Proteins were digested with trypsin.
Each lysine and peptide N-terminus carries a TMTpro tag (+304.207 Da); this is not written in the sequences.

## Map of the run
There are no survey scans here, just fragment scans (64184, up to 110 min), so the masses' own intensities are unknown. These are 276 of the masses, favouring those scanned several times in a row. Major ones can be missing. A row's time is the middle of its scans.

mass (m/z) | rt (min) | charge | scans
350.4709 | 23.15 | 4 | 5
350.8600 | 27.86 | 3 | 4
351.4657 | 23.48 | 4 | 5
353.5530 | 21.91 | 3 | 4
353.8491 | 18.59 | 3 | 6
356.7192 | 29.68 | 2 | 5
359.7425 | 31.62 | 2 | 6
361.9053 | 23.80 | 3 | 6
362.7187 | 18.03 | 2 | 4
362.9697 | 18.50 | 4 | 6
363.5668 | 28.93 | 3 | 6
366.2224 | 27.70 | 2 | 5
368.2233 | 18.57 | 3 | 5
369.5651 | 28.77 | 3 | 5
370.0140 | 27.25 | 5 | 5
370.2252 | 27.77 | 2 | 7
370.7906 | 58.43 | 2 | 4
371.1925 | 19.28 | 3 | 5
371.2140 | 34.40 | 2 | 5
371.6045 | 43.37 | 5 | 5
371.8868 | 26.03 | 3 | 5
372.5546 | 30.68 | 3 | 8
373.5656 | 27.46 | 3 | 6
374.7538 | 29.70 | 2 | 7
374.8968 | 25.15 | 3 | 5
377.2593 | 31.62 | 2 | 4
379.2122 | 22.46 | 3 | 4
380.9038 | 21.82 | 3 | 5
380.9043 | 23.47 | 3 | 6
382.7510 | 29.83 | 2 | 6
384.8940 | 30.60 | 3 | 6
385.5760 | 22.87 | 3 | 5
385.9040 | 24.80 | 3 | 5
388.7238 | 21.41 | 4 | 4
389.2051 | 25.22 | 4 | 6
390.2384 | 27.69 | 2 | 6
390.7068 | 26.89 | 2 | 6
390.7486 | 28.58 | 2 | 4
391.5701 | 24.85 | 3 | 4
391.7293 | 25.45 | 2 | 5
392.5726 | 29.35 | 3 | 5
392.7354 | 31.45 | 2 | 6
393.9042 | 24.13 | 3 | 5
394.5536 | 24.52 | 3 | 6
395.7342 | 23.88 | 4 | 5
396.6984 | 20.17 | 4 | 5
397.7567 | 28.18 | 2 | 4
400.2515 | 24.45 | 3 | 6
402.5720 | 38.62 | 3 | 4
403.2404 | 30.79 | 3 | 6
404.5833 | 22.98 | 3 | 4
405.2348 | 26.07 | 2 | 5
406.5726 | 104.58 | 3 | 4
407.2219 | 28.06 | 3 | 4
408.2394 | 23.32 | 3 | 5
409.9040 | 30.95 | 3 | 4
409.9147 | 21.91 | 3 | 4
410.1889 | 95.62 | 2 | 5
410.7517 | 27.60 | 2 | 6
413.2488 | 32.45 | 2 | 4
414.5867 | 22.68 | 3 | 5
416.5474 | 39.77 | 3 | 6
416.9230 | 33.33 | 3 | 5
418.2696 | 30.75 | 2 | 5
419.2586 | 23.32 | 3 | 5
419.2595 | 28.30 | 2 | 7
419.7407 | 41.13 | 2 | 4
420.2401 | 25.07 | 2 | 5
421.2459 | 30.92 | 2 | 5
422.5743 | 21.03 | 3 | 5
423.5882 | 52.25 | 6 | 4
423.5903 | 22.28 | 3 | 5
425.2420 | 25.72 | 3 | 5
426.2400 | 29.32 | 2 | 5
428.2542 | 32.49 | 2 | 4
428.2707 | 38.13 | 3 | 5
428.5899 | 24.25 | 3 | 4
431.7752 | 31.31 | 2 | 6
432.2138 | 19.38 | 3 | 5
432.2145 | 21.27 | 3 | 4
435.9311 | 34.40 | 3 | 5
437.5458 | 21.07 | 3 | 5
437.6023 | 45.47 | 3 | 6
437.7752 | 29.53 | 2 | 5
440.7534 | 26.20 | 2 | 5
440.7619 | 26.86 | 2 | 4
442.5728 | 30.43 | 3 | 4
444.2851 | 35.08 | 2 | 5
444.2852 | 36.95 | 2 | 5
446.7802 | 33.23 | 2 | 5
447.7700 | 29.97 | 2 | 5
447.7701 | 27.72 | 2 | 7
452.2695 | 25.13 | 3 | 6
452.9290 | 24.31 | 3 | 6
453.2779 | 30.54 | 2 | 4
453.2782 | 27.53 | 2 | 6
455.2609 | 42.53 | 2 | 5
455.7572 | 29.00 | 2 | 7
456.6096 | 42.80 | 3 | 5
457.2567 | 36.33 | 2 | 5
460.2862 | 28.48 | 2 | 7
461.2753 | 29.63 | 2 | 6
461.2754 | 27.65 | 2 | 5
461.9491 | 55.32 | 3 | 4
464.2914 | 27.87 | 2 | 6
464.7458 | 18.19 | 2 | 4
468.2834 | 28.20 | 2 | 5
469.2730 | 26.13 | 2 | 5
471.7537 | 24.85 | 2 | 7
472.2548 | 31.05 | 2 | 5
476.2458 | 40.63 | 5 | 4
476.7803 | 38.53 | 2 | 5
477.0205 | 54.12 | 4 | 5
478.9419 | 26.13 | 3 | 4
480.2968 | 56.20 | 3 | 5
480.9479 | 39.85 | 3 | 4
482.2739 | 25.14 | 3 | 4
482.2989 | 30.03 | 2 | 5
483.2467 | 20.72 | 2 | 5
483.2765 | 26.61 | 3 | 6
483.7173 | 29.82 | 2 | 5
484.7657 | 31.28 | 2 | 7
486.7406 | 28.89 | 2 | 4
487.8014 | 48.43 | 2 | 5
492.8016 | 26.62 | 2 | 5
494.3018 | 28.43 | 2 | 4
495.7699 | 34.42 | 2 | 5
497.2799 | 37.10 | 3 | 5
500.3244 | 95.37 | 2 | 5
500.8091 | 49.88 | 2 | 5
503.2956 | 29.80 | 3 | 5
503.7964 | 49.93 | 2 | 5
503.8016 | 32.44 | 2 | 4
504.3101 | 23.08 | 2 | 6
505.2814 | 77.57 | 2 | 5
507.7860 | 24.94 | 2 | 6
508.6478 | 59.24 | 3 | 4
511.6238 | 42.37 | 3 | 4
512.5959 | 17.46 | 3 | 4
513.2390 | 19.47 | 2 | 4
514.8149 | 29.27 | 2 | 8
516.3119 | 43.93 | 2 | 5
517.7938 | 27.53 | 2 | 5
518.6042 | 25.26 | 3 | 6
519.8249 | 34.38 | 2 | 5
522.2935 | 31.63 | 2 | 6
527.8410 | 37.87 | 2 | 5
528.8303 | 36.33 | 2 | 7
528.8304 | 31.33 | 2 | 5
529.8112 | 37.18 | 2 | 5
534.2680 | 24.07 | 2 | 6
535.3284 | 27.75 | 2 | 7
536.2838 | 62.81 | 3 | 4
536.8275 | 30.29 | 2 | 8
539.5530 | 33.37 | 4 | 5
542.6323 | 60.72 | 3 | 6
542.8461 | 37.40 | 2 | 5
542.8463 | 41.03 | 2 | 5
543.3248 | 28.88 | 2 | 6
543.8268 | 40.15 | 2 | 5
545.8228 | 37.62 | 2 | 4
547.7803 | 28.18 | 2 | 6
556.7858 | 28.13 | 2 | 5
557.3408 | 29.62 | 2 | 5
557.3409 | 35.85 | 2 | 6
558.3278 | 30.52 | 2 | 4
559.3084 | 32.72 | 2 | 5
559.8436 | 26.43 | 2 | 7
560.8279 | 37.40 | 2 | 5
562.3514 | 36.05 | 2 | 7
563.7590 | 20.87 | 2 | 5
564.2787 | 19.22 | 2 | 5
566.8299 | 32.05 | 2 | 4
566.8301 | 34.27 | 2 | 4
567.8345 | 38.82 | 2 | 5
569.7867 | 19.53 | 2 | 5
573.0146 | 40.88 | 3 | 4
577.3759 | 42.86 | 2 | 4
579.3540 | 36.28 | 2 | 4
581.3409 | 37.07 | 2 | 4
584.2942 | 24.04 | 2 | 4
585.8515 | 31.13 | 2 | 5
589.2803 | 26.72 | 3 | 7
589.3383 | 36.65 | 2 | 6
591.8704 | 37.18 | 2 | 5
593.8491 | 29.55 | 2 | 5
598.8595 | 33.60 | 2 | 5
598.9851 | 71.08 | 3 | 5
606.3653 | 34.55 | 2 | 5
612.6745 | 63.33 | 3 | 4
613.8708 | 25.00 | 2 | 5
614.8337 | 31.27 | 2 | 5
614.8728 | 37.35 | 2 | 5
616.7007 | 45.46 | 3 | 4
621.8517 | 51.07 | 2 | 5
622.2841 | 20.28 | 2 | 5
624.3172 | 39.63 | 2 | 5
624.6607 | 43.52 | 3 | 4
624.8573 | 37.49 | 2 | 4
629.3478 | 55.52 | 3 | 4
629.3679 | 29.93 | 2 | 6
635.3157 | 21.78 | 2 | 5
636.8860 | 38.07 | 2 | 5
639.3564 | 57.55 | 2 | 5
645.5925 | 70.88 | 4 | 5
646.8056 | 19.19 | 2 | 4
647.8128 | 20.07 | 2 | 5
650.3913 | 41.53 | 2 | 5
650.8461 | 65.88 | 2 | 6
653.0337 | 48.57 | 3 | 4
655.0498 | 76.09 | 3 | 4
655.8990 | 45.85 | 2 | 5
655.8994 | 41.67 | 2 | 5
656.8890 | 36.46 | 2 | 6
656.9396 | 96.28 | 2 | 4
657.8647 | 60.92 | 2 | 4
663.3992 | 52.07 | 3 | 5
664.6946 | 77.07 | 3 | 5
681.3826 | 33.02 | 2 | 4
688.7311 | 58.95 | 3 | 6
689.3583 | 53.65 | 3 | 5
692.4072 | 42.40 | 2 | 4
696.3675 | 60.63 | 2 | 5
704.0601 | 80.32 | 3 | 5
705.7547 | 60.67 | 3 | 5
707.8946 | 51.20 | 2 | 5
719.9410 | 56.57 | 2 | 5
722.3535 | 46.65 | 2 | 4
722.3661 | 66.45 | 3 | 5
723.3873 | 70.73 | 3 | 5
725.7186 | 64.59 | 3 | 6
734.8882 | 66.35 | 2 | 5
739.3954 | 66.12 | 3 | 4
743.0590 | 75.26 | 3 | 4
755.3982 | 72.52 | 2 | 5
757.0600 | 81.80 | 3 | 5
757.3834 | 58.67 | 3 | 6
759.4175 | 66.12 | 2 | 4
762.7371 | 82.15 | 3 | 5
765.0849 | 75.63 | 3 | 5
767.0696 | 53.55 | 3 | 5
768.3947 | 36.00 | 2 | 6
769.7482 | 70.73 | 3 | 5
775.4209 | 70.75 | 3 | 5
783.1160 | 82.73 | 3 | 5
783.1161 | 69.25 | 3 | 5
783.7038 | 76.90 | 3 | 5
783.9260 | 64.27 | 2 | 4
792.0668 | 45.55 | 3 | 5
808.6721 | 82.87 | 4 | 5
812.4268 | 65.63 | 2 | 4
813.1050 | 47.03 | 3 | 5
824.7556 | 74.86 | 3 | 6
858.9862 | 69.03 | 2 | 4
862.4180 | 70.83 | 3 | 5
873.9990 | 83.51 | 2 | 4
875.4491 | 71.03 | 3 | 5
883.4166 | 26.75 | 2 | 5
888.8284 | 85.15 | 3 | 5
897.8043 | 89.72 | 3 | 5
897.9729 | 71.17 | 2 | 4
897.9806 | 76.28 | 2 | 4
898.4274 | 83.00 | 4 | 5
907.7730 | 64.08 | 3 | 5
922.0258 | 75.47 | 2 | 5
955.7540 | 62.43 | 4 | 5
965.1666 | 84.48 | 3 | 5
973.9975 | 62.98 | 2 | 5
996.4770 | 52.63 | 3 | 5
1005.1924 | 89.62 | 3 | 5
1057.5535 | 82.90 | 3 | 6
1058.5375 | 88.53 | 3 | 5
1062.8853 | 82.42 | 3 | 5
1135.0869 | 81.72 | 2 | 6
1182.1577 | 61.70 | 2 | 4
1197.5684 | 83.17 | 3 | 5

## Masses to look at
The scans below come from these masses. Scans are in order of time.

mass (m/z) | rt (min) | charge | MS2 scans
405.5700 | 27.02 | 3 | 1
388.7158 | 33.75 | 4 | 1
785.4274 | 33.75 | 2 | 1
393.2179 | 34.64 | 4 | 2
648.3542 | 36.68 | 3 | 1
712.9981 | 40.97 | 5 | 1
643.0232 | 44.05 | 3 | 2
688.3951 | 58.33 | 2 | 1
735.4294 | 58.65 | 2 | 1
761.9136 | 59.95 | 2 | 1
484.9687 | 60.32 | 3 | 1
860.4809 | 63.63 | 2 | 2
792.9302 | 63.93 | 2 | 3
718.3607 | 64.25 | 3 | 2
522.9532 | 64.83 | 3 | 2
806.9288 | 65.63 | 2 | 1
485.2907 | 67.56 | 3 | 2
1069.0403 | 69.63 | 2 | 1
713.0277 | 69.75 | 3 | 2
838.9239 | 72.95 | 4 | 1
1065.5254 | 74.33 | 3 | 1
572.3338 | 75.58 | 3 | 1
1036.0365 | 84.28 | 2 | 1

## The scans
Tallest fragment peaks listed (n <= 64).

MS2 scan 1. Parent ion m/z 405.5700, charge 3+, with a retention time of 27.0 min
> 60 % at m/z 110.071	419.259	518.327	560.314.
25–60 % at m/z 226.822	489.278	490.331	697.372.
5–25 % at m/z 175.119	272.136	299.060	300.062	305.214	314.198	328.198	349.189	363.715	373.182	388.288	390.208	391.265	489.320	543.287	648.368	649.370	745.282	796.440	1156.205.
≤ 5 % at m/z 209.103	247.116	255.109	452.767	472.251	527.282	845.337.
Sequence: NVHAVTNR (0.99)
Ions assigned: 560.314 -> y5 | 419.259 -> b1 | 110.071 -> immonium H | 518.327 -> b2 | 489.278 -> y4 | 490.331 -> a2 | 697.372 -> y6 | 328.198 -> b3++ | 305.214 -> intact tag | 349.189 -> y6++ | 390.208 -> y3 | 175.119 -> y1 | 363.715 -> b4++ | 373.182 -> y3-NH3 | 391.265 -> a1 | 796.440 -> y7 | 272.136 -> y2-NH3 | 543.287 -> y5-NH3 | 209.103 -> int(HA) | 472.251 -> y4-NH3

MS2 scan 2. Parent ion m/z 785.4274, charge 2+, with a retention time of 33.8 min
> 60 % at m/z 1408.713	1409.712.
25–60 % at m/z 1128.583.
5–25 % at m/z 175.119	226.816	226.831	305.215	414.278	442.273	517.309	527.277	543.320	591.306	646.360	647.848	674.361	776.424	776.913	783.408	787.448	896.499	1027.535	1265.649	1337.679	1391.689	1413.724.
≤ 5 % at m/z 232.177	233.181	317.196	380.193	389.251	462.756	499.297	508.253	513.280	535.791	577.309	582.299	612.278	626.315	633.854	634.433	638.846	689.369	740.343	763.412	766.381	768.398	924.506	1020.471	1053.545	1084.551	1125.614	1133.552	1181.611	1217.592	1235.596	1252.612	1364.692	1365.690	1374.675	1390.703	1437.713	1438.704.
Sequence: HTMIHEQITR (0.99)
Ions assigned: 1128.583 -> y9 | 517.309 -> y4 | 591.306 -> b7++ | 442.273 -> b1 | 787.448 -> b4 | 776.424 -> parent-H2O++ | 783.408 -> y6 | 527.277 -> b6++ | 414.278 -> a1 | 1027.535 -> y8 | 674.361 -> b3 | 175.119 -> y1 | 896.499 -> y7 | 776.913 -> parent-NH3++ | 305.215 -> intact tag | 543.320 -> b2 | 647.848 -> b8++ | 462.756 -> b5++ | 1053.545 -> b6 | 924.506 -> b5 | 766.381 -> y6-NH3 | 508.253 -> int(IHEQ) | 1181.611 -> b7 | 582.299 -> b7-H2O++ | 389.251 -> y3 | 499.297 -> y4-H2O | 380.193 -> int(IHE) | 689.369 -> b9-H2O++ | 638.846 -> b8-H2O++

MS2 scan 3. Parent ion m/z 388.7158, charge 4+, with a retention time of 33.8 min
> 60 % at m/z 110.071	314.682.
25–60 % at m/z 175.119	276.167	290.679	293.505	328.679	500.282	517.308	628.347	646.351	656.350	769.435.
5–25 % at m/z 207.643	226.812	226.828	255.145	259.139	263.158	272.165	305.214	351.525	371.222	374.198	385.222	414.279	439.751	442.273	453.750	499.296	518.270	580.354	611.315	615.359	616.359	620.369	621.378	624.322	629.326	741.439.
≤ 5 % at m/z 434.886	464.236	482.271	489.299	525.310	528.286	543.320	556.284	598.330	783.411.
Sequence: not identified

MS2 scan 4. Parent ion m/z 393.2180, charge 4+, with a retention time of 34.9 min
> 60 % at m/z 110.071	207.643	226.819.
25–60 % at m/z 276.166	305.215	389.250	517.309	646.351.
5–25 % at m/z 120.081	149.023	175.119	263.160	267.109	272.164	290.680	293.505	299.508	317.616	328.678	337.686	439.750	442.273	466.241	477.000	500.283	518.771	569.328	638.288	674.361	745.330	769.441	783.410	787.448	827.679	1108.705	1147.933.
Same neutral mass as scan 2, at another charge. Shared peaks include that scan's b1, b3, b4, y1, y3, y4 and y6.
Sequence: HTMIHEQITR (0.99)
Ions assigned: 110.071 -> immonium H | 646.351 -> y5 | 276.166 -> y2 | 517.309 -> y4 | 389.250 -> y3 | 305.215 -> intact tag | 442.273 -> b1 | 500.283 -> y4-NH3 | 783.410 -> y6 | 787.448 -> b4 | 337.686 -> b3++ | 272.164 -> b2++ | 674.361 -> b3 | 439.750 -> y7-H2O++ | 769.441 -> b4-H2O | 175.119 -> y1 | 267.109 -> int(HE) | 263.160 -> b2-H2O++ | 328.678 -> b3-H2O++

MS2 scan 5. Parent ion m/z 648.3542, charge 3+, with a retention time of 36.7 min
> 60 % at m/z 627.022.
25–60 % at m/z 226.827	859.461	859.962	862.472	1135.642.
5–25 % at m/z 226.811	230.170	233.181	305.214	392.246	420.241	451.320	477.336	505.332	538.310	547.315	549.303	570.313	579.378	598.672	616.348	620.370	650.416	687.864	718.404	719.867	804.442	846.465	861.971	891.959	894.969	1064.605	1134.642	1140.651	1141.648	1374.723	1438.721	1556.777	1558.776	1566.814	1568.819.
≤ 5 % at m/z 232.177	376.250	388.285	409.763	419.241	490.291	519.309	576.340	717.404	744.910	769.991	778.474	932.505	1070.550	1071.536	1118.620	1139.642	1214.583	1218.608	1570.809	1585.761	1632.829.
Sequence: SIPSDQEM[+15.9949]QKR (0.90)
Ions assigned: 627.022 -> parent-CH4SO+++ | 505.332 -> b2 | 538.310 -> y6-CH4SO++ | 392.246 -> b1 | 1374.723 -> y9-CH4SO | 687.864 -> y9-CH4SO++ | 804.442 -> b5 | 305.214 -> intact tag | 719.867 -> y9++ | 570.313 -> y6++ | 477.336 -> a2 | 1438.721 -> y9 | 932.505 -> b6

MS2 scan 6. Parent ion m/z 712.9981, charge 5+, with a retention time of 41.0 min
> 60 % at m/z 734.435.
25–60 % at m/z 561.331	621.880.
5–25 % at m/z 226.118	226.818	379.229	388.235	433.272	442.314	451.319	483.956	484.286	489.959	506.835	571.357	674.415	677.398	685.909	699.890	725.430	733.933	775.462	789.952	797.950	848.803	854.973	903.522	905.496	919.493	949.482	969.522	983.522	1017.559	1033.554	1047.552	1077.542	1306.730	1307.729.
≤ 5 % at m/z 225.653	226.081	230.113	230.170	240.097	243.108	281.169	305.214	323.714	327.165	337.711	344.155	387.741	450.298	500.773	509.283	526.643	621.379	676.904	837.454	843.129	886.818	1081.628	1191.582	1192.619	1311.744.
Sequence: QQITQNPQRPVNEQQPQTEEKK (0.99)
Ions assigned: 734.435 -> y7++ | 621.880 -> y5++ | 561.331 -> b2 | 983.522 -> b14++ | 489.959 -> y7+++ | 919.493 -> b13++ | 674.415 -> b3 | 1047.552 -> b15++ | 433.272 -> b1 | 506.835 -> y3++ | 571.357 -> y4++ | 685.909 -> y6++ | 699.890 -> b9++ | 775.462 -> b4 | 848.803 -> y16+++ | 854.973 -> b12++ | 1017.559 -> b6 | 797.950 -> b11++ | 451.319 -> y1 | 789.952 -> y8-NH3++ | 677.398 -> y6-NH3++ | 226.118 -> int(PQ) | 442.314 -> y2++ | 725.430 -> y7-H2O++ | 903.522 -> b5 | 305.214 -> intact tag | 230.113 -> int(TQ) | 886.818 -> y17+++ | 676.904 -> y6-H2O++ | 344.155 -> int(TQN) | 327.165 -> int(PQT) | 243.108 -> int(QN)

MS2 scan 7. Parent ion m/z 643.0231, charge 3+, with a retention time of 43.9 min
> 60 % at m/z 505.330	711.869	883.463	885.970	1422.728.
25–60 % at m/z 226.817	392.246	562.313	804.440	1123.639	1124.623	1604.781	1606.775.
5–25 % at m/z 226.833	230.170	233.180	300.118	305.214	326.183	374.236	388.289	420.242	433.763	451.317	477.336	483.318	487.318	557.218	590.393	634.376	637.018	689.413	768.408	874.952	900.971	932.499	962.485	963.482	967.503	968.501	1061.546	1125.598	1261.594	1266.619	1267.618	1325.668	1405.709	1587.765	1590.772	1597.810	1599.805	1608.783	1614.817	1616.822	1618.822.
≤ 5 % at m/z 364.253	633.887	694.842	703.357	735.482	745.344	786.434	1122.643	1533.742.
Relative to scan 5, this peptide measures about 15.99 Da lighter. Recurring here: scan 5's b1, b2, b5 and b6. Moved by the same mass, divided by the ion's charge: that scan's y6++ to 562.313, y9 to 1422.728, y9++ to 711.869.
Sequence: SIPSDQEMQKR (0.99)
Ions assigned: 1422.728 -> y9 | 711.869 -> y9++ | 505.330 -> b2 | 562.313 -> y6++ | 392.246 -> b1 | 804.440 -> b5 | 433.763 -> y4++ | 768.408 -> y10++ | 477.336 -> a2 | 305.214 -> intact tag | 487.318 -> b2-H2O | 590.393 -> y2-NH3 | 1061.546 -> b7 | 1405.709 -> y9-NH3 | 1325.668 -> y8 | 300.118 -> int(PSD) | 932.499 -> b6 | 637.018 -> parent-H2O+++ | 557.218 -> int(PSDQE) | 689.413 -> b4 | 786.434 -> b5-H2O | 735.482 -> y3 | 703.357 -> y9-NH3++ | 364.253 -> a1

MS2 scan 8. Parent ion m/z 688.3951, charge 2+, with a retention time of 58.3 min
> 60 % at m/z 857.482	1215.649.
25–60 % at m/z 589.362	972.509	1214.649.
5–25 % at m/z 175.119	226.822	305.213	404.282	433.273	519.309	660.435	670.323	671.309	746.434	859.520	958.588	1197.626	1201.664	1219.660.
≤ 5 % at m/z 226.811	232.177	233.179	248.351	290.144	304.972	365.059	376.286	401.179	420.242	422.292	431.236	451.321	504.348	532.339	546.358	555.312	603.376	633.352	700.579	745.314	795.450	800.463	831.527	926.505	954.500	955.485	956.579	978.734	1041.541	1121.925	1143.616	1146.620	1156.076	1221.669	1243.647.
Sequence: VN[+0.9840]GGLLVQDR (0.99)
Ions assigned: 857.482 -> y8 | 972.509 -> y9 | 519.309 -> b2 | 175.119 -> y1 | 404.282 -> b1 | 746.434 -> b5 | 859.520 -> b6 | 305.213 -> intact tag | 1201.664 -> b9 | 958.588 -> b7 | 954.500 -> y9-H2O | 376.286 -> a1 | 955.485 -> y9-NH3 | 633.352 -> b4 | 420.242 -> y8-H2O++ | 800.463 -> y7 | 401.179 -> y3-NH3 | 290.144 -> y2 | 831.527 -> a6

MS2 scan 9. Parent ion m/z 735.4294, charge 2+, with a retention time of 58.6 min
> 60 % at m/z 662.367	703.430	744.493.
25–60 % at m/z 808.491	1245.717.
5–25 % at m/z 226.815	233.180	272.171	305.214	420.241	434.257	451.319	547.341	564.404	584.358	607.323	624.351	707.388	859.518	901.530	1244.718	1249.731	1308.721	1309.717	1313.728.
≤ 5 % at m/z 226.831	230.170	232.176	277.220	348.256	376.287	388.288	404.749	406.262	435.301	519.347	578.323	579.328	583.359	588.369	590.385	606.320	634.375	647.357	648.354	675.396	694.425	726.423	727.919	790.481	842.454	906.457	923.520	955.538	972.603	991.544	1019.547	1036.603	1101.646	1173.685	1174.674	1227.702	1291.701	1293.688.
Sequence: ELDPM[+15.9949]IK (0.45); ELDPM[+15.9949]LK (0.45)
Leucine and isoleucine cannot be told apart here.
Ions assigned (first sequence): 703.430 -> parent-CH4SO++ | 662.367 -> b3 | 744.493 -> y4-CH4SO | 808.491 -> y4 | 451.319 -> y1 | 434.257 -> b1 | 547.341 -> b2 | 564.404 -> y2 | 305.214 -> intact tag | 859.518 -> y5-CH4SO | 955.538 -> b6-CH4SO | 842.454 -> b5-CH4SO | 406.262 -> a1 | 906.457 -> b5 | 726.423 -> parent-H2O++ | 972.603 -> y6-CH4SO | 923.520 -> y5 | 634.375 -> a3 | 519.347 -> a2 | 790.481 -> y4-H2O | 1019.547 -> b6 | 1036.603 -> y6 | 991.544 -> a6 | 404.749 -> y4++

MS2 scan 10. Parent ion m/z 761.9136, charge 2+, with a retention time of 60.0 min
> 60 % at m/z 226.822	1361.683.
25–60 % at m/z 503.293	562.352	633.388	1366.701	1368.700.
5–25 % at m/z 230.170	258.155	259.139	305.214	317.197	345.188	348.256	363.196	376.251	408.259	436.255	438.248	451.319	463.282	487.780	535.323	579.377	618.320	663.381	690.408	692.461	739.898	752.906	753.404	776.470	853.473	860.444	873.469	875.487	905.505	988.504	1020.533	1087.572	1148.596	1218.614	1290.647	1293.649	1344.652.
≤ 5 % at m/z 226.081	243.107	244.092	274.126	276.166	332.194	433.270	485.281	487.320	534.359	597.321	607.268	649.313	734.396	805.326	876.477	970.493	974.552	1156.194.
Sequence: MVQLEDQVTR (0.99)
Ions assigned: 503.293 -> y4 | 436.255 -> b1 | 1020.533 -> b6 | 1087.572 -> y9 | 618.320 -> y5 | 663.381 -> b3 | 535.323 -> b2 | 258.155 -> y2-H2O | 776.470 -> b4 | 305.214 -> intact tag | 988.504 -> y8 | 1148.596 -> b7 | 753.404 -> parent-NH3++ | 752.906 -> parent-H2O++ | 905.505 -> b5 | 860.444 -> y7 | 408.259 -> a1 | 259.139 -> y2-NH3 | 485.281 -> y4-H2O | 276.166 -> y2 | 970.493 -> y8-H2O

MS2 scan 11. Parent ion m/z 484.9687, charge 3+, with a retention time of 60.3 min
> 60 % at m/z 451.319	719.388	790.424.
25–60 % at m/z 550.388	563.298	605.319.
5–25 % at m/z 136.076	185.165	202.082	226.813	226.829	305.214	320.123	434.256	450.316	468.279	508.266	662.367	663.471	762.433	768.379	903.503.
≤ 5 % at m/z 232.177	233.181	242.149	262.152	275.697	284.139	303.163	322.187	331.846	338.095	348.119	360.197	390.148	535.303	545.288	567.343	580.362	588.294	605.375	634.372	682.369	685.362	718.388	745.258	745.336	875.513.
Sequence: EEVGALVK (0.99)
Ions assigned: 451.319 -> y1 | 790.424 -> b5 | 719.388 -> b4 | 550.388 -> y2 | 563.298 -> b2 | 762.433 -> a5 | 434.256 -> b1 | 903.503 -> b6 | 663.471 -> y3 | 662.367 -> b3 | 305.214 -> intact tag | 535.303 -> a2 | 545.288 -> b2-H2O | 275.697 -> y2++ | 634.372 -> a3 | 875.513 -> a6 | 242.149 -> int(GAL)

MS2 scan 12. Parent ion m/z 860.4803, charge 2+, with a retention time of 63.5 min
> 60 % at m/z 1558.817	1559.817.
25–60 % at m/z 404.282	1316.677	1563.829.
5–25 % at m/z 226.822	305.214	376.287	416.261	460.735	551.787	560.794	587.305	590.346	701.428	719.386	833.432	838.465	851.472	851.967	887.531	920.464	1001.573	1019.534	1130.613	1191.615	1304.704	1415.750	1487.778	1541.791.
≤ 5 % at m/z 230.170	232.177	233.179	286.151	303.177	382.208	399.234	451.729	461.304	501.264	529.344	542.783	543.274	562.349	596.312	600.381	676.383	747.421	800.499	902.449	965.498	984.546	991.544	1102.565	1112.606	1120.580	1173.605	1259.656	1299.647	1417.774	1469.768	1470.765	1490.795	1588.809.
Sequence: VGEENSVTAIIQR (0.99)
Ions assigned: 1316.677 -> y12 | 404.282 -> b1 | 1130.613 -> y10 | 1001.573 -> y9 | 851.967 -> parent-NH3++ | 376.287 -> a1 | 305.214 -> intact tag | 1191.615 -> b9 | 590.346 -> b3 | 851.472 -> parent-H2O++ | 887.531 -> y8 | 920.464 -> b6 | 1019.534 -> b7 | 1304.704 -> b10 | 719.386 -> b4 | 416.261 -> y3 | 701.428 -> y6 | 833.432 -> b5 | 286.151 -> y2-NH3 | 1173.605 -> b9-H2O | 1120.580 -> b8 | 1259.656 -> y11 | 1417.774 -> b11 | 800.499 -> y7 | 529.344 -> y4 | 600.381 -> y5 | 461.304 -> b2 | 399.234 -> y3-NH3 | 303.177 -> y2 | 1112.606 -> y10-H2O | 984.546 -> y9-NH3 | 902.449 -> b6-H2O | 562.349 -> a3 | 991.544 -> a7 | 1102.565 -> b8-H2O | 1299.647 -> y12-NH3

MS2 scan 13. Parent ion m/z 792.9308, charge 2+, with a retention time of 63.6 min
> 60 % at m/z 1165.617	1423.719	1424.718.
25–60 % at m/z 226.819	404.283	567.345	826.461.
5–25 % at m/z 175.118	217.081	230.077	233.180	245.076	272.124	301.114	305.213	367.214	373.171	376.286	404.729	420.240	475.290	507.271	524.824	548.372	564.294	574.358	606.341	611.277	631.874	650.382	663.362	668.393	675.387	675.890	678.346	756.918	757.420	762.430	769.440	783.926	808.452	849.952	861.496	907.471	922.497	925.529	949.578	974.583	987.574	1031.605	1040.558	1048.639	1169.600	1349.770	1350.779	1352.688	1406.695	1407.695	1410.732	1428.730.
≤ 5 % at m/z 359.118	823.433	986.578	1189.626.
Sequence: DGSVVVLGYTDR (0.99)
Ions assigned: 1165.617 -> y11 | 175.118 -> y1 | 420.240 -> b1 | 762.430 -> b5 | 861.496 -> b6 | 663.362 -> b4 | 305.213 -> intact tag | 783.926 -> parent-H2O++ | 974.583 -> b7 | 922.497 -> y8 | 1031.605 -> b8 | 1410.732 -> b11 | 611.277 -> y5 | 564.294 -> b3 | 823.433 -> y7
Likely co-fragmented peptide: VYTTGVDENANDAYSDVVSGTRPK, charge 4, m/z 792.41; its peaks: 548.372 -> y2 | 567.345 -> b2 | 668.393 -> b3 | 769.440 -> b4 | 826.461 -> b5 | 925.529 -> b6 | 949.578 -> y6 | 1040.558 -> b7 | 1048.639 -> y7 | 1169.600 -> b8 | 1349.770 -> y10

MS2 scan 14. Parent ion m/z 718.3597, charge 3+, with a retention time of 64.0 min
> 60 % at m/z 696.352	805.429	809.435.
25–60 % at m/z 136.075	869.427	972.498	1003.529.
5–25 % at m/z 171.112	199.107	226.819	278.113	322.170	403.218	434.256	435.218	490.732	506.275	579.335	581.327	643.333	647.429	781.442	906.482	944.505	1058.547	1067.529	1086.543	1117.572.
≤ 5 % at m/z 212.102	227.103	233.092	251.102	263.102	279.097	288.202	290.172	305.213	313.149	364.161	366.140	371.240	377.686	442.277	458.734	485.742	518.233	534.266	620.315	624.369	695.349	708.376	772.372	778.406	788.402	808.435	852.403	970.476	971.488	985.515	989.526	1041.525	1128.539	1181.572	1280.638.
Sequence: EFDLYNPTPEHAM[+15.9949]LR (0.99)
Ions assigned: 696.352 -> b3 | 809.435 -> b4 | 805.429 -> y7-CH4SO | 136.075 -> immonium Y | 869.427 -> y7 | 1003.529 -> y9-CH4SO | 972.498 -> b5 | 1086.543 -> b6 | 435.218 -> y7++ | 434.256 -> b1 | 1067.529 -> y9 | 579.335 -> y5-CH4SO | 171.112 -> int(PT-CO) | 278.113 -> int(YN) | 944.505 -> a5 | 643.333 -> y5 | 581.327 -> b2 | 322.170 -> y5++ | 1117.572 -> y10-CH4SO | 781.442 -> a4 | 199.107 -> int(PT) | 506.275 -> y4 | 906.482 -> y8-CH4SO | 403.218 -> y7-CH4SO++ | 1058.547 -> a6 | 772.372 -> y6 | 212.102 -> int(NP) | 485.742 -> y8++ | 442.277 -> y4-CH4SO | 290.172 -> y5-CH4SO++ | 534.266 -> y9++ | 708.376 -> y6-CH4SO | 364.161 -> int(PEH) | 377.686 -> y6-H2O++ | 1181.572 -> y10 | 970.476 -> y8 | 263.102 -> int(FD) | 227.103 -> int(PE) | 852.403 -> y7-NH3 | 288.202 -> y2 | 305.213 -> intact tag | 1280.638 -> y11-CH4SO | 371.240 -> y3-CH4SO | 313.149 -> int(NPT)

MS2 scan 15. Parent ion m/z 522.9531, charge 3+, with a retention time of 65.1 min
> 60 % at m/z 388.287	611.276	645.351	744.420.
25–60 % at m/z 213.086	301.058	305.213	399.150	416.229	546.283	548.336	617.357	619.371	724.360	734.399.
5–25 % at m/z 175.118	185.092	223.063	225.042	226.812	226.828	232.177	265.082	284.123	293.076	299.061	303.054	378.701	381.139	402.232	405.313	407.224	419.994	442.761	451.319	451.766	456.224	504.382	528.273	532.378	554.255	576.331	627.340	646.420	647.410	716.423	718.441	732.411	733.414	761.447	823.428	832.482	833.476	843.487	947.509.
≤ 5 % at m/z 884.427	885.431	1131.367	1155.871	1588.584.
Compared with scan 13, the neutral mass is about 18.01 Da lighter. Recurring here: that scan's y1, y5 and y7. Moved by the same mass: that scan's b1 to 402.232, b3 to 546.283, b4 to 645.351, b5 to 744.420, b6 to 843.487.
Sequence: D[-18.0106]GSVVVLGYTDR (0.85); DGS[-18.0106]VVVLGYTDR (0.05)
These differ only in where the modification sits.
Ions assigned (first sequence): 645.351 -> b4 | 611.276 -> y5 | 744.420 -> b5 | 305.213 -> intact tag | 724.360 -> y6 | 546.283 -> b3 | 617.357 -> a4 | 823.428 -> y7 | 175.118 -> y1 | 554.255 -> y4 | 843.487 -> b6 | 402.232 -> b1 | 528.273 -> b3-H2O | 716.423 -> a5 | 627.340 -> b4-H2O

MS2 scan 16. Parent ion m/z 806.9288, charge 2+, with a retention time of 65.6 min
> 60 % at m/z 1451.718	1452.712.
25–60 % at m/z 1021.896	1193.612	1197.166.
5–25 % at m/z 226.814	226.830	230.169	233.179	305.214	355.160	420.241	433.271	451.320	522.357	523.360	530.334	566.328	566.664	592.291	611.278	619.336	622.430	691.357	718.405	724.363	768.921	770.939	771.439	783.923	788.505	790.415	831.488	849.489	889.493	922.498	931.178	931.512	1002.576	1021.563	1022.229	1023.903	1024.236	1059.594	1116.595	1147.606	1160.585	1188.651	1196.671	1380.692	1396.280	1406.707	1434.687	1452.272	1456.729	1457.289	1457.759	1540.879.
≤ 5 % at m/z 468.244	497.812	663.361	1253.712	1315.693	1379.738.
Relative to scan 13, this peptide measures about 28.00 Da heavier. Recurring here: scan 13's b1, y5 and y8. Moved by the same mass: scan 13's b3 to 592.291, b4 to 691.357, b6 to 889.493, b7 to 1002.576, b8 to 1059.594.
Sequence: DGS[+27.9949]VVVLGYTDR (0.90)
Ions assigned: 1193.612 -> y11 | 1021.563 -> y9 | 889.493 -> b6 | 420.241 -> b1 | 691.357 -> b4 | 305.214 -> intact tag | 611.278 -> y5 | 1002.576 -> b7 | 724.363 -> y6 | 1059.594 -> b8 | 922.498 -> y8 | 592.291 -> b3 | 663.361 -> a4

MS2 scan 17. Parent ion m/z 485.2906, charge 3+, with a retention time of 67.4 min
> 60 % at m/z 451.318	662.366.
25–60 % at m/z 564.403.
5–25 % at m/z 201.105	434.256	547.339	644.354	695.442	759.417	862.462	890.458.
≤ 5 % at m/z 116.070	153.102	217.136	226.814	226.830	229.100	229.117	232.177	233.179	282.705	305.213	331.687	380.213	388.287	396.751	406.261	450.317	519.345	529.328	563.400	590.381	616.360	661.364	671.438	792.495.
Sequence: ELDPMIK (0.50); ELDPMLK (0.50)
Leucine and isoleucine cannot be told apart here.
Ions assigned (first sequence): 662.366 -> b3 | 451.318 -> y1 | 564.403 -> y2 | 434.256 -> b1 | 547.339 -> b2 | 890.458 -> b5 | 759.417 -> b4 | 695.442 -> y3 | 862.462 -> a5 | 201.105 -> int(PM-CO) | 644.354 -> b3-H2O | 305.213 -> intact tag | 229.100 -> int(PM) | 406.261 -> a1 | 396.751 -> y4++ | 519.345 -> a2 | 792.495 -> y4 | 529.328 -> b2-H2O | 229.117 -> int(LD) | 282.705 -> y2++

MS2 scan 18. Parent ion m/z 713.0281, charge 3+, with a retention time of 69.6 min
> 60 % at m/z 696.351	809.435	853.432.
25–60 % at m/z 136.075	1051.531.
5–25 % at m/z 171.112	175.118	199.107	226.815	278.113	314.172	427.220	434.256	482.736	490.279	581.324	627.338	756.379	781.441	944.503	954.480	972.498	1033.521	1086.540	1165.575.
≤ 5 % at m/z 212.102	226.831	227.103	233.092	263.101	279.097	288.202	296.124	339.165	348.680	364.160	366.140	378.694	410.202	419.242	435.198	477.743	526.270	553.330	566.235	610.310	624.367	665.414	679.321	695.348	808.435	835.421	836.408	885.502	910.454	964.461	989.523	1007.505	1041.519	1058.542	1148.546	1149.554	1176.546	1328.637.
Relative to scan 14, the neutral mass is about 15.99 Da lighter. Shared peaks include that scan's b1, b2, b3, b4, b5, b6 and y2. Moved by the same mass, divided by the ion's charge: scan 14's y4 to 490.279, y5 to 627.338, y5++ to 314.172, y6 to 756.379, y7 to 853.432.
Sequence: EFDLYNPTPEHAMLR (0.99)
Ions assigned: 696.351 -> b3 | 853.432 -> y7 | 809.435 -> b4 | 136.075 -> immonium Y | 1051.531 -> y9 | 972.498 -> b5 | 627.338 -> y5 | 1086.540 -> b6 | 427.220 -> y7++ | 434.256 -> b1 | 314.172 -> y5++ | 954.480 -> y8 | 490.279 -> y4 | 1165.575 -> y10 | 171.112 -> int(PT-CO) | 581.324 -> b2 | 944.503 -> a5 | 756.379 -> y6 | 781.441 -> a4 | 199.107 -> int(PT) | 278.113 -> int(YN) | 1033.521 -> y9-H2O | 175.118 -> y1 | 836.408 -> y7-NH3 | 419.242 -> y3 | 212.102 -> int(NP) | 679.321 -> int(PEHAML) | 477.743 -> y8++ | 410.202 -> int(NPTP) | 566.235 -> int(PEHAM) | 435.198 -> int(PEHA) | 364.160 -> int(PEH) | 1058.542 -> a6 | 263.101 -> int(FD) | 1149.554 -> y10-NH3 13C | 610.310 -> y5-NH3 | 835.421 -> y7-H2O | 1148.546 -> y10-NH3 | 288.202 -> y2 | 526.270 -> y9++ | 553.330 -> a2 | 1328.637 -> y11 | 378.694 -> y6++ | 227.103 -> int(PE)

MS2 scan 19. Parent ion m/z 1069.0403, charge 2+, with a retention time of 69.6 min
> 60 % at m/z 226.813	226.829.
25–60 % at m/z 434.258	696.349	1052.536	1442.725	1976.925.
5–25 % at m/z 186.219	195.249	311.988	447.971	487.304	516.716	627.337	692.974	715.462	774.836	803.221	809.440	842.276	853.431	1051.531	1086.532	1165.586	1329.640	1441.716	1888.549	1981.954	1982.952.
The same neutral mass as scan 18, in a different charge state and at about the same time. Shared peaks include scan 18's b1, b3, b4, b6, y5, y7, y9 and y10.
Sequence: EFDLYNPTPEHAMLR (0.99)
Ions assigned: 696.349 -> b3 | 1442.725 -> y12 13C | 434.258 -> b1 | 1165.586 -> y10 | 627.337 -> y5 | 1441.716 -> y12 | 853.431 -> y7 | 1051.531 -> y9 | 1086.532 -> b6 | 809.440 -> b4

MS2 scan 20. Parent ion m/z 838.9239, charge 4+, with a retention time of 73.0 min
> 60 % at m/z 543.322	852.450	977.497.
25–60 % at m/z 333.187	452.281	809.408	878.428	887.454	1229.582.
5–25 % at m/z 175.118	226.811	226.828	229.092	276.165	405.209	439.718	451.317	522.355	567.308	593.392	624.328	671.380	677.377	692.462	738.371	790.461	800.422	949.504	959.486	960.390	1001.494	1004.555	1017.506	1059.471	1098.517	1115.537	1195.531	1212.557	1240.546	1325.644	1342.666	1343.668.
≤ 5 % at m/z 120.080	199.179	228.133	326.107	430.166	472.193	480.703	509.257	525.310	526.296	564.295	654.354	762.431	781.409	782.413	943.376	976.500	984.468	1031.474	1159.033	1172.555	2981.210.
Sequence: SGDLLFVSGQVGSREDGTPEPDFQQQVR (0.90)
Ions assigned: 790.461 -> b5 | 175.118 -> y1 | 677.377 -> b4 | 1017.506 -> y8 | 509.257 -> y8++ | 120.080 -> immonium F | 564.295 -> b3 | 1159.033 -> y21++ | 976.500 -> b16++
Likely co-fragmented peptide: ATIDGLENMNSPEM[+15.9949]VAAK, charge 3, m/z 839.10; its peaks: 451.317 -> y1 | 522.355 -> y2 | 593.392 -> y3 | 692.462 -> y4 | 762.431 -> b5 | 1004.555 -> b7

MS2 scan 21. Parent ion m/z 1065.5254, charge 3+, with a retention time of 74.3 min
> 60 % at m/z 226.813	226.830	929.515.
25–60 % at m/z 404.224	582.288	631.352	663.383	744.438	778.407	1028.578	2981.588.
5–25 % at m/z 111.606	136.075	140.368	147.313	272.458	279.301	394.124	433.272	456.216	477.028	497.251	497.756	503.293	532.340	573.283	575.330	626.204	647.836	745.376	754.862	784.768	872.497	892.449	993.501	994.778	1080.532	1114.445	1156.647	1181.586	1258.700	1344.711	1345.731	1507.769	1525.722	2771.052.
Sequence: QVMDGGTSTLDDYYSTQVGQIGAVTQR (0.99)
Ions assigned: 929.515 -> y9 | 631.352 -> y6 | 1028.578 -> y10 | 778.407 -> b4 | 404.224 -> y3 | 663.383 -> b3 | 744.438 -> y7 | 532.340 -> b2 | 1080.532 -> b8 | 1344.711 -> y13 | 433.272 -> b1 | 993.501 -> b7 | 503.293 -> y4 | 872.497 -> y8 | 1156.647 -> y11 | 136.075 -> immonium Y | 1507.769 -> y14 | 1181.586 -> b9 | 892.449 -> b6 | 394.124 -> int(DDY)

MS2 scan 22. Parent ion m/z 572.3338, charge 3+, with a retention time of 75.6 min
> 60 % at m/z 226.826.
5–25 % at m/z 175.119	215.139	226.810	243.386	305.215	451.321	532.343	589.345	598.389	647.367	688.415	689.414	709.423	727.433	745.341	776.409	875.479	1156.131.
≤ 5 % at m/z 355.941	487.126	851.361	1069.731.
Sequence: AGVDEVIEFK (0.99)
Ions assigned: 776.409 -> b5 | 451.321 -> y1 | 598.389 -> y2 | 875.479 -> b6 | 305.215 -> intact tag | 647.367 -> b4 | 709.423 -> y3-H2O | 727.433 -> y3 | 532.343 -> b3

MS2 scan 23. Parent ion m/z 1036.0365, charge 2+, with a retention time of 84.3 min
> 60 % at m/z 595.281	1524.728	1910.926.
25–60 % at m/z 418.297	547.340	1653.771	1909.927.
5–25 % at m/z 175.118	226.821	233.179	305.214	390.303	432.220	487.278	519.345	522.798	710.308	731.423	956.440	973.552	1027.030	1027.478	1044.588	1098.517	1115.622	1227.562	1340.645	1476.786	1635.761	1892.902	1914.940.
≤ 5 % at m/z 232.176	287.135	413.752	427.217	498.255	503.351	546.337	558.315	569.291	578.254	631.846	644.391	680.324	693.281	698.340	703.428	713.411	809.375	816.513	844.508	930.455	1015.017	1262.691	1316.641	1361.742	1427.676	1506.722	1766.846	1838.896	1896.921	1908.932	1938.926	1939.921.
Sequence: IEPSLEAAFVDYGAER (0.99)
Ions assigned: 595.281 -> y5 | 1524.728 -> y14 | 547.340 -> b2 | 418.297 -> b1 | 1653.771 -> y15 | 390.303 -> a1 | 1098.517 -> y10 | 305.214 -> intact tag | 1476.786 -> b11 | 1115.622 -> b8 | 973.552 -> b6 | 175.118 -> y1 | 519.345 -> a2 | 1027.478 -> y9 | 710.308 -> y6 | 1044.588 -> b7 | 1227.562 -> y11 | 1635.761 -> y15-H2O | 1027.030 -> parent-H2O++ | 731.423 -> b4 | 1340.645 -> y12 | 956.440 -> y8 | 432.220 -> y4 | 1262.691 -> b9 | 844.508 -> b5 | 1427.676 -> y13 | 809.375 -> y7 | 578.254 -> y5-NH3 | 816.513 -> a5 | 427.217 -> int(EPSL) | 1506.722 -> y14-H2O | 569.291 -> int(PSLEAA) | 693.281 -> y6-NH3 | 287.135 -> y2-NH3 | 713.411 -> b4-H2O | 498.255 -> int(PSLEA) | 644.391 -> b3 | 703.428 -> a4

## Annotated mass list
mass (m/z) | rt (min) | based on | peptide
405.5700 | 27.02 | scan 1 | NVHAVTNR
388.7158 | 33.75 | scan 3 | unknown
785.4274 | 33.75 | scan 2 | HTMIHEQITR
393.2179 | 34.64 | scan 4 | HTMIHEQITR
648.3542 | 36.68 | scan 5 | SIPSDQEM[+15.9949]QKR
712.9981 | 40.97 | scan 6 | QQITQNPQRPVNEQQPQTEEKK
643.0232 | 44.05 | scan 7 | SIPSDQEMQKR
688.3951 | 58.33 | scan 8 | VN[+0.9840]GGLLVQDR
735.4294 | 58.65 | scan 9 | ELDPM[+15.9949]IK (I or L uncertain)
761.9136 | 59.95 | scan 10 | MVQLEDQVTR
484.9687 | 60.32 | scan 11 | EEVGALVK
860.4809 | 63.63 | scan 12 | VGEENSVTAIIQR
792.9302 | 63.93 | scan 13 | DGSVVVLGYTDR
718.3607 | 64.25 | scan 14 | EFDLYNPTPEHAM[+15.9949]LR
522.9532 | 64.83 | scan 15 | D[-18.0106]GSVVVLGYTDR (site uncertain)
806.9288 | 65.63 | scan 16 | DGS[+27.9949]VVVLGYTDR
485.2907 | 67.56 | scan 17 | ELDPMIK (I or L uncertain)
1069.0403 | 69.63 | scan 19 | EFDLYNPTPEHAMLR
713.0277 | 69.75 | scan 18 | EFDLYNPTPEHAMLR
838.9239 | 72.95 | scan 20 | SGDLLFVSGQVGSREDGTPEPDFQQQVR
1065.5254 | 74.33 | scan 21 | QVMDGGTSTLDDYYSTQVGQIGAVTQR
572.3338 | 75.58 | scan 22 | AGVDEVIEFK
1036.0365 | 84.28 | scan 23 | IEPSLEAAFVDYGAER